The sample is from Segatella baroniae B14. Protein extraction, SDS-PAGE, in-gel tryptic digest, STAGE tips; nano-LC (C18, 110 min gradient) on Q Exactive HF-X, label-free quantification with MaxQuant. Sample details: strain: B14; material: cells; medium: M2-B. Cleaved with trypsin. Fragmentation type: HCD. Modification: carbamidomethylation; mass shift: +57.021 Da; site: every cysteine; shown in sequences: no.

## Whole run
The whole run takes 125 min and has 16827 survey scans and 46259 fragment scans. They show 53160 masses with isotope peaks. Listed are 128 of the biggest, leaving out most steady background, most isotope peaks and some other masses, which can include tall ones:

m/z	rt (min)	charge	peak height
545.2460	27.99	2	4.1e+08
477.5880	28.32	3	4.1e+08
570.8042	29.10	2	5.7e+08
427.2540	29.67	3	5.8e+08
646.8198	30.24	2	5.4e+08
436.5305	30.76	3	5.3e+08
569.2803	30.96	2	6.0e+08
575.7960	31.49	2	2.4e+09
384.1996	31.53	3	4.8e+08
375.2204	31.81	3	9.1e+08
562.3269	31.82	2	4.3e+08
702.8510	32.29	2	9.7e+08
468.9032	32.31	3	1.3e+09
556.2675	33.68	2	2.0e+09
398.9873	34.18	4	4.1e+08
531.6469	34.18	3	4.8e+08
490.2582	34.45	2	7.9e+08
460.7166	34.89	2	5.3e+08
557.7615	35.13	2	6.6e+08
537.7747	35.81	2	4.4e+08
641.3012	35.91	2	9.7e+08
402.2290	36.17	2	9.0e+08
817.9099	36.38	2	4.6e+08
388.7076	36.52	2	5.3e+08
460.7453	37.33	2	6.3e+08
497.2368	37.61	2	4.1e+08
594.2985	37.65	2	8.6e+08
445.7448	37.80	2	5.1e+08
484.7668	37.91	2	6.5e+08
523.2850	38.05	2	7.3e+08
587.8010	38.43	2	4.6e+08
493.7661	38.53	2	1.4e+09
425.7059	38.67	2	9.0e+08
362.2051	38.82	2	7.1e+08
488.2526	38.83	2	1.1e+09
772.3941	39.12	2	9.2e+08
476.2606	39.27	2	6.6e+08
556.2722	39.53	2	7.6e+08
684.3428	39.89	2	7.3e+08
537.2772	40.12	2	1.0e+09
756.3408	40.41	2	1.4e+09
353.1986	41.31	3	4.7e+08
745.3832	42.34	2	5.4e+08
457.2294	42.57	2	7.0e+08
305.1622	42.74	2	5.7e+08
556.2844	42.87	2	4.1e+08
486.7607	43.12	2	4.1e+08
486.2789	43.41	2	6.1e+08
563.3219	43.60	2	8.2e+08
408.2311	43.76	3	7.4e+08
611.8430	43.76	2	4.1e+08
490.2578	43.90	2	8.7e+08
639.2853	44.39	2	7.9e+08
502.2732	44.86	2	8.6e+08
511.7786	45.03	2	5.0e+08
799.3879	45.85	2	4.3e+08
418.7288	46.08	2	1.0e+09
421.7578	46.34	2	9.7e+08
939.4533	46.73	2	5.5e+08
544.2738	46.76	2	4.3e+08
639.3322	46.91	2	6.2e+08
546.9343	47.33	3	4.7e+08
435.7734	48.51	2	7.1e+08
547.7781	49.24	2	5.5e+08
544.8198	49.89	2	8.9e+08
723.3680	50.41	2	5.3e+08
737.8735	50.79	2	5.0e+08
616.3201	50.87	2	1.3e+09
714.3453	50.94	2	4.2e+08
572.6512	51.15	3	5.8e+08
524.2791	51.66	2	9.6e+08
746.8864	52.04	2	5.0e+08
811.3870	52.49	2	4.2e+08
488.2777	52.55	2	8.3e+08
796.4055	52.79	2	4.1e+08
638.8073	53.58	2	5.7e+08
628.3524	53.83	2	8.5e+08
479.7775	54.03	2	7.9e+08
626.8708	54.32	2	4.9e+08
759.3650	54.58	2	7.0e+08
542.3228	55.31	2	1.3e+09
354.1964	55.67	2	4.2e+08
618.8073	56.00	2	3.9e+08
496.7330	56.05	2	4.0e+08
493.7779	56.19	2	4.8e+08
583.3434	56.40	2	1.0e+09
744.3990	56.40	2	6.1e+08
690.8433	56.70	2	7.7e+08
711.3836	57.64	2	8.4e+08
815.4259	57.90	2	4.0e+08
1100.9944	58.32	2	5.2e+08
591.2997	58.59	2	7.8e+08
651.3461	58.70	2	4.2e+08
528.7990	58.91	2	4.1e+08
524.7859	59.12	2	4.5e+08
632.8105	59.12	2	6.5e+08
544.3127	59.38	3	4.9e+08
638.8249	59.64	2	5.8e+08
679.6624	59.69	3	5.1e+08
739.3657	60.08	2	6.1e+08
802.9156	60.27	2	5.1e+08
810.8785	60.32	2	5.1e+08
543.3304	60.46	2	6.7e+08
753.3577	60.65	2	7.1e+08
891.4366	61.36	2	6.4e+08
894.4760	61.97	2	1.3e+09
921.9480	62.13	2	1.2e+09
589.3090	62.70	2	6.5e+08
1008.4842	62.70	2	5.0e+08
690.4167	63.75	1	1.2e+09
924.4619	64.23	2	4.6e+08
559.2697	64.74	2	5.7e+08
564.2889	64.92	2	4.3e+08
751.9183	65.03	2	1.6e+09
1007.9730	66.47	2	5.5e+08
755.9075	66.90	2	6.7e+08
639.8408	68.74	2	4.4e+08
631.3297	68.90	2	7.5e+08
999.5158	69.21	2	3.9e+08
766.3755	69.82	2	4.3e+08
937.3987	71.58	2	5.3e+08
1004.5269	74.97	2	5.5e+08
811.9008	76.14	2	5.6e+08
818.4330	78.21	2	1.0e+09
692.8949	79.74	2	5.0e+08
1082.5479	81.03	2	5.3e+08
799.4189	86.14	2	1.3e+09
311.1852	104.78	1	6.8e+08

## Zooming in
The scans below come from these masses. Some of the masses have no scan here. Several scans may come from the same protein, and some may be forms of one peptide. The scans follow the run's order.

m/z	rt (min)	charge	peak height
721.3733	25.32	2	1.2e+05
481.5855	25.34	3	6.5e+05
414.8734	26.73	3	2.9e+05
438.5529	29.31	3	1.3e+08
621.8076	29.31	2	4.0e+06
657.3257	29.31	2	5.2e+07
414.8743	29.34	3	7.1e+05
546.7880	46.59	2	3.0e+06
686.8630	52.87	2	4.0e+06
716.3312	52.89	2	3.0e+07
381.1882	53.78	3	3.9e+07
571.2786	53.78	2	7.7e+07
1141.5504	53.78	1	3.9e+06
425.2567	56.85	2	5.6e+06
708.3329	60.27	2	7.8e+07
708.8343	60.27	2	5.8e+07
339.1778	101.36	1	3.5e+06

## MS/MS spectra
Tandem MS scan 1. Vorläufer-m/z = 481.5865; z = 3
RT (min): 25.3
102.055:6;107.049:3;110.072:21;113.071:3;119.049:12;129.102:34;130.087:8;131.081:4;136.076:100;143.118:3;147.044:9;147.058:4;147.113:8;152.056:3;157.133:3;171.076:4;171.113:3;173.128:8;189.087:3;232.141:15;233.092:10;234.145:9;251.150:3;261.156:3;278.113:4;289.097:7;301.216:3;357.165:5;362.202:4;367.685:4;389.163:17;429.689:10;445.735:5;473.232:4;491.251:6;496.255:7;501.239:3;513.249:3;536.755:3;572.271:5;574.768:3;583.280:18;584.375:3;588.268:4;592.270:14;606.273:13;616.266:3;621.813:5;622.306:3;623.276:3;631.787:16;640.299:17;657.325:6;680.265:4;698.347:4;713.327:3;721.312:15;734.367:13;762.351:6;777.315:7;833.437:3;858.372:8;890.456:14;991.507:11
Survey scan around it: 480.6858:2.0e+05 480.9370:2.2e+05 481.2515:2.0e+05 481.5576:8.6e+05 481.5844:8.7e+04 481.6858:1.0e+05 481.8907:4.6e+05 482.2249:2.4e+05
Assignment: KAVATLHEGSTDGR selected as M+1 (0.99)
Ions assigned:
232.141  y2
592.270  y6
721.312  y7
858.372  y8
429.689  y8^2+
536.755  y10^2+
572.271  y11^2+
621.813  y12^2+
657.325  y13^2+
584.375  b6
102.055  imm E
110.072  imm H

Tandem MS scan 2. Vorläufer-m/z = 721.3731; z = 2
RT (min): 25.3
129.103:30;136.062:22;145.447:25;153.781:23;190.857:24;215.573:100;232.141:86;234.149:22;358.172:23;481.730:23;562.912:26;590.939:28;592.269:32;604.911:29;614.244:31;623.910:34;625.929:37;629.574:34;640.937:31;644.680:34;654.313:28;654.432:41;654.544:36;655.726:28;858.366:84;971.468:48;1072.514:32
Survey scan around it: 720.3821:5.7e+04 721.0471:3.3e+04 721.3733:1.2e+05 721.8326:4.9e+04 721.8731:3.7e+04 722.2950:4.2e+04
Assignment: KAVATLHEGSTDGR (0.90)
Ions assigned:
232.141  y2
592.269  y6
858.366  y8
971.468  y9
1072.514  y10

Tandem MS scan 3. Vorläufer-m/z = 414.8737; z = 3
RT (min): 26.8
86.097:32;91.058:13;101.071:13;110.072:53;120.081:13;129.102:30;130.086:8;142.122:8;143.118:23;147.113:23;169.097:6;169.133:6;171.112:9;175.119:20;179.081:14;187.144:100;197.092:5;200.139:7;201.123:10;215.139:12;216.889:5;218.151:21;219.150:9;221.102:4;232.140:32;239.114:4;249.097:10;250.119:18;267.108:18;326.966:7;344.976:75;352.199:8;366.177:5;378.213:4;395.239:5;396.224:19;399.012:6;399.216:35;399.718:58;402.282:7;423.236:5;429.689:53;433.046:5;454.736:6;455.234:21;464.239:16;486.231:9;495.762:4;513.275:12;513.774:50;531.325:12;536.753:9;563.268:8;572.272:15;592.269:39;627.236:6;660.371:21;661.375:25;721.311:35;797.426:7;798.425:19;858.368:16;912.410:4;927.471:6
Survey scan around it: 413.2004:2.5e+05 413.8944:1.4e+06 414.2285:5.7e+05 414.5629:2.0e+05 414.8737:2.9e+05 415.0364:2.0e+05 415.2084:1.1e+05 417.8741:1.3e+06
Compared with scan 2, this peptide measures about 199.13 Da lighter. Recurring here: that scan's y2, y6 and y8.
Assignment: VATLHEGSTDGR (0.99)
Ions assigned:
175.119  y1
232.140  y2
592.269  y6
721.311  y7
858.368  y8
429.689  y8^2+
486.231  y9^2+
536.753  y10^2+
572.272  y11^2+
171.112  b2
563.268  y11-H2O^2+
143.118  a2
352.199  int TLH
423.236  int ATLH
86.097  imm L/I
110.072  imm H

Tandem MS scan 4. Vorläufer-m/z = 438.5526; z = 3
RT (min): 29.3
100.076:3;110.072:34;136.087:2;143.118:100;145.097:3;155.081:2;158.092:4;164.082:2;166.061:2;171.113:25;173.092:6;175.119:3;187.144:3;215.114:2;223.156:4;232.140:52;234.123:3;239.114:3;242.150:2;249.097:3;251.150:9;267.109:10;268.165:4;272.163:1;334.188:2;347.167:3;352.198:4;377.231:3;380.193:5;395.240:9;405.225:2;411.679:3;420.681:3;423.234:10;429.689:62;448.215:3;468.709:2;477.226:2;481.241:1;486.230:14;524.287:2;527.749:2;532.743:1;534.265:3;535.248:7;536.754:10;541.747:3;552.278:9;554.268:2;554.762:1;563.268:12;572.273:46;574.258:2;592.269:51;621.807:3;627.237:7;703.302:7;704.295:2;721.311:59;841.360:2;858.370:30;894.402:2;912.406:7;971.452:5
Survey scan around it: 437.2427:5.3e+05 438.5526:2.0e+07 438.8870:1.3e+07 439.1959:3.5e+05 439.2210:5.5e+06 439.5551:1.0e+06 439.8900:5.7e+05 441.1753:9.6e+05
Compared with scan 3, the neutral mass is about 71.04 Da heavier. Shared peaks include that scan's y2, y6, y7, y8, y8^2+, y9^2+, y10^2+ and y11^2+. Shifted by that mass: scan 3's b2 to 242.150 (b3 here).
Assignment: AVATLHEGSTDGR (0.99)
Ions assigned:
175.119  y1
232.140  y2
347.167  y3
448.215  y4
535.248  y5
592.269  y6
721.311  y7
858.370  y8
429.689  y8^2+
971.452  y9
486.230  y9^2+
536.754  y10^2+
572.273  y11^2+
621.807  y12^2+
171.113  b2
242.150  b3
158.092  y1-NH3
215.114  y2-NH3
574.258  y6-H2O
703.302  y7-H2O
420.681  y8-H2O^2+
477.226  y9-H2O^2+
527.749  y10-H2O^2+
563.268  y11-H2O^2+
143.118  a2
145.097  int AT-CO
155.081  int AT-H2O
173.092  int AT
223.156  int LH-CO
239.114  int HE-CO
249.097  int HE-H2O
251.150  int LH
267.109  int HE
272.163  int VAT
334.188  int TLH-H2O
352.198  int TLH
380.193  int LHE
423.234  int ATLH
481.241  int TLHE
110.072  imm H

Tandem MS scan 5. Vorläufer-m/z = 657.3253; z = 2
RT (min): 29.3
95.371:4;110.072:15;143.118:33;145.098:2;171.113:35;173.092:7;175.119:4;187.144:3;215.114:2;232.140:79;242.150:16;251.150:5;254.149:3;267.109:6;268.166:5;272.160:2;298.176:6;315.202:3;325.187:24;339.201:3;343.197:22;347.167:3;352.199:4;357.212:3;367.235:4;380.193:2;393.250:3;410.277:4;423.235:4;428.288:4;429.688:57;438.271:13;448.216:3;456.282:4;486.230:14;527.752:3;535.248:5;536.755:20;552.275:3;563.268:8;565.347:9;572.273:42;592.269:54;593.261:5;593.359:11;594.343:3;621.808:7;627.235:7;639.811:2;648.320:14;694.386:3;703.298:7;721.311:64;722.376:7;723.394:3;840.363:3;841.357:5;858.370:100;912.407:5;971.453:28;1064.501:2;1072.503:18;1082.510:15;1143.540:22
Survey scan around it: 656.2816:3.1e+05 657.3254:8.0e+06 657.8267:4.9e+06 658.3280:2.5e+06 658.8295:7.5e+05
Same neutral mass as scan 4, in a different charge state and at about the same time. The peaks in common include scan 4's y7, y8, y8^2+, y9, y9^2+, y10^2+, y11^2+ and y12^2+.
Assignment: AVATLHEGSTDGR (0.99)
Ions assigned:
175.119  y1
232.140  y2
347.167  y3
448.216  y4
535.248  y5
592.269  y6
721.311  y7
858.370  y8
429.688  y8^2+
971.453  y9
486.230  y9^2+
1072.503  y10
536.755  y10^2+
1143.540  y11
572.273  y11^2+
621.808  y12^2+
171.113  b2
242.150  b3
343.197  b4
456.282  b5
722.376  b7
1082.510  b11
215.114  y2-NH3
703.298  y7-H2O
840.363  y8-H2O
527.752  y10-H2O^2+
563.268  y11-H2O^2+
325.187  b4-H2O
438.271  b5-H2O
1064.501  b11-H2O
143.118  a2
315.202  a4
428.288  a5
694.386  a7
648.320  prec-H2O^2+
145.098  int AT-CO
173.092  int AT
251.150  int LH
254.149  int VAT-H2O
267.109  int HE
272.160  int VAT
352.199  int TLH
380.193  int LHE
423.235  int ATLH
110.072  imm H

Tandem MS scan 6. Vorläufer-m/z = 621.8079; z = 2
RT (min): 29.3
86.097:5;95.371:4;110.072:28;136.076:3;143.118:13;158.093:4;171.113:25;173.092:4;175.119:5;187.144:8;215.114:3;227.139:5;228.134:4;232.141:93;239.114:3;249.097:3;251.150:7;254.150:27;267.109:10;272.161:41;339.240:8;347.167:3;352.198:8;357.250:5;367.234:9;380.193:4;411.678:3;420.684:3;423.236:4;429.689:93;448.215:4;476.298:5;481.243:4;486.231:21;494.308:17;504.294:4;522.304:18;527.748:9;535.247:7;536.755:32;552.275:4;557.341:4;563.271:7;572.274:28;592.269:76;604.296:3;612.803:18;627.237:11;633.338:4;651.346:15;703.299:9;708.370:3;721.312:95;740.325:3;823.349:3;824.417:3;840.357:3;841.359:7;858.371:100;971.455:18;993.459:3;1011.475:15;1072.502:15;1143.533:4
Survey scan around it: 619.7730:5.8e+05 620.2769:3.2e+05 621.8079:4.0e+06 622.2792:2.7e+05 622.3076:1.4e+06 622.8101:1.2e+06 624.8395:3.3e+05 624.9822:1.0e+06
Same neutral mass as scan 3, in a different charge state, but 3 min later. Shared peaks include that scan's y2, y6, y7, y8, y8^2+, y9^2+, y10^2+ and y11^2+.
Assignment: VATLHEGSTDGR (0.99)
Ions assigned:
175.119  y1
232.141  y2
347.167  y3
448.215  y4
535.247  y5
592.269  y6
721.312  y7
858.371  y8
429.689  y8^2+
971.455  y9
486.231  y9^2+
1072.502  y10
536.755  y10^2+
1143.533  y11
572.274  y11^2+
171.113  b2
272.161  b3
522.304  b5
651.346  b6
708.370  b7
1011.475  b10
158.093  y1-NH3
215.114  y2-NH3
703.299  y7-H2O
840.357  y8-H2O
420.684  y8-H2O^2+
527.748  y10-H2O^2+
563.271  y11-H2O^2+
254.150  b3-H2O
367.234  b4-H2O
504.294  b5-H2O
633.338  b6-H2O
993.459  b10-H2O
143.118  a2
494.308  a5
612.803  prec-H2O^2+
173.092  int AT
239.114  int HE-CO
249.097  int HE-H2O
251.150  int LH
267.109  int HE
352.198  int TLH
380.193  int LHE
423.236  int ATLH
481.243  int TLHE
86.097  imm L/I
110.072  imm H

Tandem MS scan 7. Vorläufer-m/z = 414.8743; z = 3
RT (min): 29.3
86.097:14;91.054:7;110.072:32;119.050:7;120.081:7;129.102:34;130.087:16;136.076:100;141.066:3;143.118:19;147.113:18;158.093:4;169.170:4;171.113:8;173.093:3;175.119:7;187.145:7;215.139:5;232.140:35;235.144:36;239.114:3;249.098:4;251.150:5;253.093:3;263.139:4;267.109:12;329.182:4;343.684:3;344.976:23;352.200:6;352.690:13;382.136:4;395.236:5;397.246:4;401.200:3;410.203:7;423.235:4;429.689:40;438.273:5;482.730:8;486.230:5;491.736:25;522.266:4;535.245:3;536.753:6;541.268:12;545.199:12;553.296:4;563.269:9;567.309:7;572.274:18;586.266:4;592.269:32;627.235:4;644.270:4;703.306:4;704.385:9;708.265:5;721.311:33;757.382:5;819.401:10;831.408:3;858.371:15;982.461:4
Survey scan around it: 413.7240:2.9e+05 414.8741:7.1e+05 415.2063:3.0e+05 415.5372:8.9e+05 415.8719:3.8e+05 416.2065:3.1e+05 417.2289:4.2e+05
Same neutral mass as scan 6, in a different charge state and at about the same time. The peaks in common include scan 6's y5, y6, y7, y8, y8^2+, y9^2+, y10^2+ and y11^2+.
Assignment: VATLHEGSTDGR (0.99)
Ions assigned:
175.119  y1
232.140  y2
535.245  y5
592.269  y6
721.311  y7
858.371  y8
429.689  y8^2+
486.230  y9^2+
536.753  y10^2+
572.274  y11^2+
171.113  b2
158.093  y1-NH3
703.306  y7-H2O
563.269  y11-H2O^2+
143.118  a2
352.200  int TLH
423.235  int ATLH
86.097  imm L/I
110.072  imm H

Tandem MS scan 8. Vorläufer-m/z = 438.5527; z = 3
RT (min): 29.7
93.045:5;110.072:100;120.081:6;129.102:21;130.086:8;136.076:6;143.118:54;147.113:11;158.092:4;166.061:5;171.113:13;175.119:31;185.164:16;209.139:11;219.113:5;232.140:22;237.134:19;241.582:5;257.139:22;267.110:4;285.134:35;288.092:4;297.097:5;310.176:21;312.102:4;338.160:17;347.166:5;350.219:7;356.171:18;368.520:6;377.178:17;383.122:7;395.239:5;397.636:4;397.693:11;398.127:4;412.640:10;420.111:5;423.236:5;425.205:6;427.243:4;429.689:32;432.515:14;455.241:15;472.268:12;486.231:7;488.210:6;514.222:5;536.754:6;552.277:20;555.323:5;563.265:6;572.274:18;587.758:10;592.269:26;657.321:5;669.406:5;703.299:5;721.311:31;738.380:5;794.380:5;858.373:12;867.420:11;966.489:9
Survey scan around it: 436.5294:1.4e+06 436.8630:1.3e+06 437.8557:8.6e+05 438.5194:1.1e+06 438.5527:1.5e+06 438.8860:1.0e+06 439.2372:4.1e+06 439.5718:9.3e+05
Same neutral mass as scan 5, at another charge and at about the same time. The peaks in common include scan 5's y3, y6, y7, y8, y8^2+, y9^2+, y10^2+ and y11^2+.
Assignment: AVATLHEGSTDGR (0.99)
Ions assigned:
175.119  y1
232.140  y2
347.166  y3
592.269  y6
721.311  y7
858.373  y8
429.689  y8^2+
486.231  y9^2+
536.754  y10^2+
572.274  y11^2+
171.113  b2
158.092  y1-NH3
703.299  y7-H2O
563.265  y11-H2O^2+
143.118  a2
267.110  int HE
423.236  int ATLH
110.072  imm H
Probably co-isolated: IVHVEANKDYK [z=3] - y1 147.113, y2 310.176, b3 350.219, y3 425.205, y6 738.380, y7 867.420, y8 966.489

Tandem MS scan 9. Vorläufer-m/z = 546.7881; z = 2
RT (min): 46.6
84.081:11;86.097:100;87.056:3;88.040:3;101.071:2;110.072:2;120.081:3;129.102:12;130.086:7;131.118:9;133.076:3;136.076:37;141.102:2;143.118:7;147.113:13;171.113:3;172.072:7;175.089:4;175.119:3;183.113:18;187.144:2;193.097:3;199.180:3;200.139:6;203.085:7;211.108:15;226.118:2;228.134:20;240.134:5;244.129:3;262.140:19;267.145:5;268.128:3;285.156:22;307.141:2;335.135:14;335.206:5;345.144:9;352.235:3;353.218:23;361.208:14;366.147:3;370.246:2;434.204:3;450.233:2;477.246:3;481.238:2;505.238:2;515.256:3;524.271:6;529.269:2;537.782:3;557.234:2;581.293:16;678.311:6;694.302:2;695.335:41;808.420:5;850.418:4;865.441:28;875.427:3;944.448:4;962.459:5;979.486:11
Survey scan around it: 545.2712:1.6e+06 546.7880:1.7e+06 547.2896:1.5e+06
Assignment: LNGINGYVDK (0.99)
Ions assigned:
147.113  y1
262.140  y2
361.208  y3
524.271  y4
581.293  y5
695.335  y6
808.420  y7
865.441  y8
979.486  y9
228.134  b2
285.156  b3
129.102  y1-H2O
130.086  y1-NH3
244.129  y2-H2O
678.311  y6-NH3
962.459  y9-NH3
481.238  y9-H2O^2+
211.108  b2-NH3
267.145  b3-H2O
268.128  b3-NH3
200.139  a2
537.782  prec-H2O^2+
143.118  int GI-CO
171.113  int GI
172.072  int NG
335.135  int NGY
434.204  int NGYV
84.081  imm K-NH3
86.097  imm L/I
87.056  imm N
88.040  imm D
136.076  imm Y

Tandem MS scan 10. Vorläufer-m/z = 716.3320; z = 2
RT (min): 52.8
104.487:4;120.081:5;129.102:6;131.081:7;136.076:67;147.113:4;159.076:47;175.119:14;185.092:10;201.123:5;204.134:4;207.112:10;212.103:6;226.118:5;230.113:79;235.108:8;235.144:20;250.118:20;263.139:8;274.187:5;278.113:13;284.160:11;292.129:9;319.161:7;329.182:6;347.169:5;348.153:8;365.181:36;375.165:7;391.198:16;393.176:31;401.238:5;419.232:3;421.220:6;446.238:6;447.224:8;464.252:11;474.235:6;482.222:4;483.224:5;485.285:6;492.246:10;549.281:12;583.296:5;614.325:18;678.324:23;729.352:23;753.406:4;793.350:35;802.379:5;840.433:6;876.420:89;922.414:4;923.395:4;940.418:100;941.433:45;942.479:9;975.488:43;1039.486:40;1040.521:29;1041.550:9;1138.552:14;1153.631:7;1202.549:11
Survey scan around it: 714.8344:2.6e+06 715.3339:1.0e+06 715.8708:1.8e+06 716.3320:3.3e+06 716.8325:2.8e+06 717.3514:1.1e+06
Assignment: TGAYVFDEQM[+15.9949]VR (0.99)
Ions assigned:
175.119  y1
274.187  y2
421.220  y3
549.281  y4
678.324  y5
793.350  y6
940.418  y7
1039.486  y8
1202.549  y9
159.076  b2
230.113  b3
393.176  b4
492.246  b5
485.285  y4-CH4SO
614.325  y5-CH4SO
729.352  y6-CH4SO
876.420  y7-CH4SO
922.414  y7-H2O
923.395  y7-NH3
975.488  y8-CH4SO
1138.552  y9-CH4SO
212.103  b3-H2O
375.165  b4-H2O
474.235  b5-H2O
131.081  a2
365.181  a4
464.252  a5
207.112  int AY-CO
235.108  int AY
235.144  int YV-CO
263.139  int YV
292.129  int GAY
391.198  int GAYV
120.081  imm F
136.076  imm Y

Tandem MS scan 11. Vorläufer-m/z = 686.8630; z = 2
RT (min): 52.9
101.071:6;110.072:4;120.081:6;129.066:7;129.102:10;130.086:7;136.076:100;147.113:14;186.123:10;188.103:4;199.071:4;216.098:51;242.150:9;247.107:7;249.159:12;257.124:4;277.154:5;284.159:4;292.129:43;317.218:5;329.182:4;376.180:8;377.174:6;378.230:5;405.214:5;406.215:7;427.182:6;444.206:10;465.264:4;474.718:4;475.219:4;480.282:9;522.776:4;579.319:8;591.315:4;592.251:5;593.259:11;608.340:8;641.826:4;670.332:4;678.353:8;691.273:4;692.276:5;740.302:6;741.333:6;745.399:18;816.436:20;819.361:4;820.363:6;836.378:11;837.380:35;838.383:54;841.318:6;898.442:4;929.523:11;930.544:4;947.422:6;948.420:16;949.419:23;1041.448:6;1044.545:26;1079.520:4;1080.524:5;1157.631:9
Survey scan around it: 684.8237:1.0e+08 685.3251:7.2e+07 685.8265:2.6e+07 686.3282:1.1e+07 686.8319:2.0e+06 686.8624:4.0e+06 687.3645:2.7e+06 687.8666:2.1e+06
Assignment: TNIDLAHQYGLK (0.99)
Ions assigned:
147.113  y1
317.218  y3
480.282  y4
608.340  y5
745.399  y6
816.436  y7
929.523  y8
465.264  y8^2+
1044.545  y9
522.776  y9^2+
1157.631  y10
579.319  y10^2+
216.098  b2
329.182  b3
444.206  b4
129.102  y1-H2O
130.086  y1-NH3
591.315  y5-NH3
199.071  b2-NH3
427.182  b4-NH3
188.103  a2
678.353  prec-NH3^2+
292.129  int QY
101.071  imm Q
110.072  imm H
136.076  imm Y

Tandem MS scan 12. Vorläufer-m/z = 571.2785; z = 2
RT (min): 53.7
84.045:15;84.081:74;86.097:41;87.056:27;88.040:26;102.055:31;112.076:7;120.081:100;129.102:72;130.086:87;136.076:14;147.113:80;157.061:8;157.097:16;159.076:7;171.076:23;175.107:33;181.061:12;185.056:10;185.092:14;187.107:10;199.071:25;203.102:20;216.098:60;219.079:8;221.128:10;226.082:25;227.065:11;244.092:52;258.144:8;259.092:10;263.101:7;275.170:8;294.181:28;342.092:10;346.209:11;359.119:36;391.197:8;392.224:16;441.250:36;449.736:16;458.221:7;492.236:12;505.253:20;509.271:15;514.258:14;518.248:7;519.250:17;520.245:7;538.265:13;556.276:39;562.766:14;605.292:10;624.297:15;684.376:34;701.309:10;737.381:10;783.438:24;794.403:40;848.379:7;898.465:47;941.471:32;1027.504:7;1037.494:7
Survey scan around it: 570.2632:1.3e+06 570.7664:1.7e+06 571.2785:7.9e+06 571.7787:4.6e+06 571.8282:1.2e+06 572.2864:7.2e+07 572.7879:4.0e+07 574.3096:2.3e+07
Assignment: NEDVKDFFK (0.99)
Ions assigned:
147.113  y1
294.181  y2
441.250  y3
556.276  y4
684.376  y5
783.438  y6
392.224  y6^2+
898.465  y7
449.736  y7^2+
1027.504  y8
514.258  y8^2+
244.092  b2
359.119  b3
701.309  b6
848.379  b7
129.102  y1-H2O
130.086  y1-NH3
538.265  y4-H2O
505.253  y8-H2O^2+
226.082  b2-H2O
227.065  b2-NH3
342.092  b3-NH3
87.056  a1
216.098  a2
562.766  prec-NH3^2+
263.101  int DF
391.197  int KDF
458.221  int DVKD
84.045  imm E-H2O
84.081  imm K-NH3
88.040  imm D
102.055  imm E
120.081  imm F

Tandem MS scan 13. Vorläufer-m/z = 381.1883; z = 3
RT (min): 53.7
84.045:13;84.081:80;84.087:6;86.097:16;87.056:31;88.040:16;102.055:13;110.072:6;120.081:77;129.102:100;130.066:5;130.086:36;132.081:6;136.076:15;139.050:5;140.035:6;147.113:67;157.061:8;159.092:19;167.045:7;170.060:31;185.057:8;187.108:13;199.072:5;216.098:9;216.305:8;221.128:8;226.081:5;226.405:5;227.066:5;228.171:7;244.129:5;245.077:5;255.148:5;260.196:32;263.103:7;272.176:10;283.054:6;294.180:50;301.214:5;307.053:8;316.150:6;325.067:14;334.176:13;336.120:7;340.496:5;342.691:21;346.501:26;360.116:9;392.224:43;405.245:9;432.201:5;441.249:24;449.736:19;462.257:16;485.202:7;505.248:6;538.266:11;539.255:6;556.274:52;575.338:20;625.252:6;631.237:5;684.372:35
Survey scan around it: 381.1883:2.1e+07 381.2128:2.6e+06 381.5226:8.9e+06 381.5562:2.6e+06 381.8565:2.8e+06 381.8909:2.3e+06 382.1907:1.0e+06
The same neutral mass as scan 12, in a different charge state and at about the same time. Shared peaks include scan 12's y1, y2, y3, y4, y5, y6^2+ and y7^2+.
Assignment: NEDVKDFFK (0.99)
Ions assigned:
147.113  y1
294.180  y2
441.249  y3
221.128  y3^2+
556.274  y4
684.372  y5
342.691  y5^2+
392.224  y6^2+
449.736  y7^2+
129.102  y1-H2O
130.086  y1-NH3
538.266  y4-H2O
539.255  y4-NH3
334.176  y5-NH3^2+
505.248  y8-H2O^2+
226.081  b2-H2O
227.066  b2-NH3
87.056  a1
216.098  a2
228.171  int VK
244.129  int KD
245.077  int ED
263.103  int DF
84.045  imm E-H2O
84.081  imm K-NH3
88.040  imm D
102.055  imm E
120.081  imm F

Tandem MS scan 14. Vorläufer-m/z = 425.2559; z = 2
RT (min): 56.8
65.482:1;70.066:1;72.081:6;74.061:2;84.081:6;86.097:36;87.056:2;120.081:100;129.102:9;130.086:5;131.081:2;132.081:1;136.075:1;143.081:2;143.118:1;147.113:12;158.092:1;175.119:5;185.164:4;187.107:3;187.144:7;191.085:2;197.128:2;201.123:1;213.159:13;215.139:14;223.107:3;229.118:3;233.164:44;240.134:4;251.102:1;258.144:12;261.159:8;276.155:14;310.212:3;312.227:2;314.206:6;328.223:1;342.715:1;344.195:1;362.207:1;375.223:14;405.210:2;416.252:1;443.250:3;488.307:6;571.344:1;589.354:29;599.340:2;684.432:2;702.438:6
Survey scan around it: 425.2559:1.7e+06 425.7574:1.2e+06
Assignment: FLTLVEK (0.99)
Ions assigned:
147.113  y1
276.155  y2
375.223  y3
488.307  y4
589.354  y5
702.438  y6
261.159  b2
362.207  b3
129.102  y1-H2O
130.086  y1-NH3
258.144  y2-H2O
571.344  y5-H2O
684.432  y6-H2O
342.715  y6-H2O^2+
344.195  b3-H2O
233.164  a2
416.252  prec-H2O^2+
185.164  int LV-CO
187.144  int LT-CO
197.128  int LT-H2O
201.123  int VE-CO
213.159  int LV
215.139  int LT
229.118  int VE
310.212  int LTL-H2O
314.206  int TLV
328.223  int LTL
443.250  int TLVE
72.081  imm V
74.061  imm T
84.081  imm K-NH3
86.097  imm L/I
120.081  imm F

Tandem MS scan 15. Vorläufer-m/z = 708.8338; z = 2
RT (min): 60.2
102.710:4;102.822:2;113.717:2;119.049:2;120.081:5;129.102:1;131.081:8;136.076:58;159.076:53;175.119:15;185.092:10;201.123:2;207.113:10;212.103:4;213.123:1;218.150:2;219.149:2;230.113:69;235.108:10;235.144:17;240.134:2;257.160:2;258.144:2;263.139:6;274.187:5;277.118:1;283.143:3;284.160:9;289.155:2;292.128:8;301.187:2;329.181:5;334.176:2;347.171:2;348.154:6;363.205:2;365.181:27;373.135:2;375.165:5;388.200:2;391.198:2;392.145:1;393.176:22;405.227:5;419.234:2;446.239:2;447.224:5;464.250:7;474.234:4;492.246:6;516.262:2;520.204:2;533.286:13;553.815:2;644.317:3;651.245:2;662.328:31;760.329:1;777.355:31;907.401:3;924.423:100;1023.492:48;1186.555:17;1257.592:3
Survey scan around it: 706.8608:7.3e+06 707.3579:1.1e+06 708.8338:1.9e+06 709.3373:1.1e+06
Assignment: TGAYVFDEQMVR selected as M+1 (0.99)
Ions assigned:
175.119  y1
274.187  y2
405.227  y3
533.286  y4
662.328  y5
777.355  y6
924.423  y7
1023.492  y8
1186.555  y9
1257.592  y10
159.076  b2
230.113  b3
393.176  b4
492.246  b5
257.160  y2-NH3
388.200  y3-NH3
516.262  y4-NH3
644.317  y5-H2O
760.329  y6-NH3
907.401  y7-NH3
212.103  b3-H2O
375.165  b4-H2O
474.234  b5-H2O
131.081  a2
365.181  a4
464.250  a5
207.113  int AY-CO
235.108  int AY
235.144  int YV-CO
263.139  int YV
292.128  int GAY
334.176  int AYV
373.135  int DEQ
391.198  int GAYV
392.145  int FDE
520.204  int FDEQ
120.081  imm F
136.076  imm Y

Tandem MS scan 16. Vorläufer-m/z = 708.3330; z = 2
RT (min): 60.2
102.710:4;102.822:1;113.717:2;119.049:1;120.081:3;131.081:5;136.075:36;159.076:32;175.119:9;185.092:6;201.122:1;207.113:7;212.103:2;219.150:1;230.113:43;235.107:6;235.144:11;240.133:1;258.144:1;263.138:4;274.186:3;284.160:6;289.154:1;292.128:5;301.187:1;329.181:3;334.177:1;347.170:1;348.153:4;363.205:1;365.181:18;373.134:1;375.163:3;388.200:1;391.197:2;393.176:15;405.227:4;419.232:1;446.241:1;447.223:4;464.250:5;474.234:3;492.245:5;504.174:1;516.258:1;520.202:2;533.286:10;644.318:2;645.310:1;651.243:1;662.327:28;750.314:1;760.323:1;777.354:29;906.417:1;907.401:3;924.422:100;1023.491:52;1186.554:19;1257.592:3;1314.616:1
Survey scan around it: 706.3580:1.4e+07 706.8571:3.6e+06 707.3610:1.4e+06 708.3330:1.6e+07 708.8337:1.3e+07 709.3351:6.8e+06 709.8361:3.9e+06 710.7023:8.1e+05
Relative to scan 10, this peptide measures about 16.00 Da lighter. The peaks in common include scan 10's b2, b3, b4, b5, y1 and y2. Moved by the same mass: scan 10's y3 to 405.227, y4 to 533.286, y5 to 662.327, y6 to 777.354, y7 to 924.422.
Assignment: TGAYVFDEQMVR (0.99)
Ions assigned:
175.119  y1
274.186  y2
405.227  y3
533.286  y4
662.327  y5
777.354  y6
924.422  y7
1023.491  y8
1186.554  y9
1257.592  y10
1314.616  y11
159.076  b2
230.113  b3
393.176  b4
492.245  b5
388.200  y3-NH3
516.258  y4-NH3
644.318  y5-H2O
760.323  y6-NH3
906.417  y7-H2O
907.401  y7-NH3
212.103  b3-H2O
375.163  b4-H2O
474.234  b5-H2O
131.081  a2
365.181  a4
464.250  a5
207.113  int AY-CO
235.107  int AY
235.144  int YV-CO
263.138  int YV
292.128  int GAY
334.177  int AYV
373.134  int DEQ
391.197  int GAYV
504.174  int DEQM
520.202  int FDEQ
120.081  imm F
136.075  imm Y

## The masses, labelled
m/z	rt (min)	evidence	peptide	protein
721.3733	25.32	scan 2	KAVATLHEGSTDGR	Uncharacterized protein (D8DXW8)
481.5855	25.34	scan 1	KAVATLHEGSTDGR selected as M+1	Uncharacterized protein (D8DXW8)
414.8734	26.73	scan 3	VATLHEGSTDGR	Uncharacterized protein (D8DXW8)
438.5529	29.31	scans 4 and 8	AVATLHEGSTDGR	Uncharacterized protein (D8DXW8)
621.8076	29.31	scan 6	VATLHEGSTDGR	Uncharacterized protein (D8DXW8)
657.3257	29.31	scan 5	AVATLHEGSTDGR	Uncharacterized protein (D8DXW8)
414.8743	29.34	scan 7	VATLHEGSTDGR	Uncharacterized protein (D8DXW8)
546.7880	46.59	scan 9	LNGINGYVDK	Glycosyl hydrolase, family 25 (D8DWR5)
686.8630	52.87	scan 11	TNIDLAHQYGLK	Glycosyl hydrolase, family 25 (D8DWR5)
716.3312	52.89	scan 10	TGAYVFDEQM[+15.9949]VR	Uncharacterized protein (D8DXW8)
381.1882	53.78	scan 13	NEDVKDFFK	Uncharacterized protein (D8DXW8)
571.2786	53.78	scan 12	NEDVKDFFK	Uncharacterized protein (D8DXW8)
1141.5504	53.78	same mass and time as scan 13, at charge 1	NEDVKDFFK	Uncharacterized protein (D8DXW8)
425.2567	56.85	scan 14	FLTLVEK	Glycosyl hydrolase, family 25 (D8DWR5)
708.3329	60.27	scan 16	TGAYVFDEQMVR	Uncharacterized protein (D8DXW8)
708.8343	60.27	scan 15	TGAYVFDEQMVR selected as M+1	Uncharacterized protein (D8DXW8)
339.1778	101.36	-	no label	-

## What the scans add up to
- Scans 1, 2, 3, 4, 5, 6, 7, 8, 10, 12, 13, 15 and 16: 5 peptides of Uncharacterized protein (PBR_0153, D8DXW8, Segatella baroniae). These scans cover residues 4-17 and 31-51 of its 51 residues.
- Scans 9, 11 and 14: 3 peptides of Glycosyl hydrolase, family 25 (PBR_1321, D8DWR5, Segatella baroniae). These scans cover residues 73-84, 139-145 and 202-211 of its 228 residues.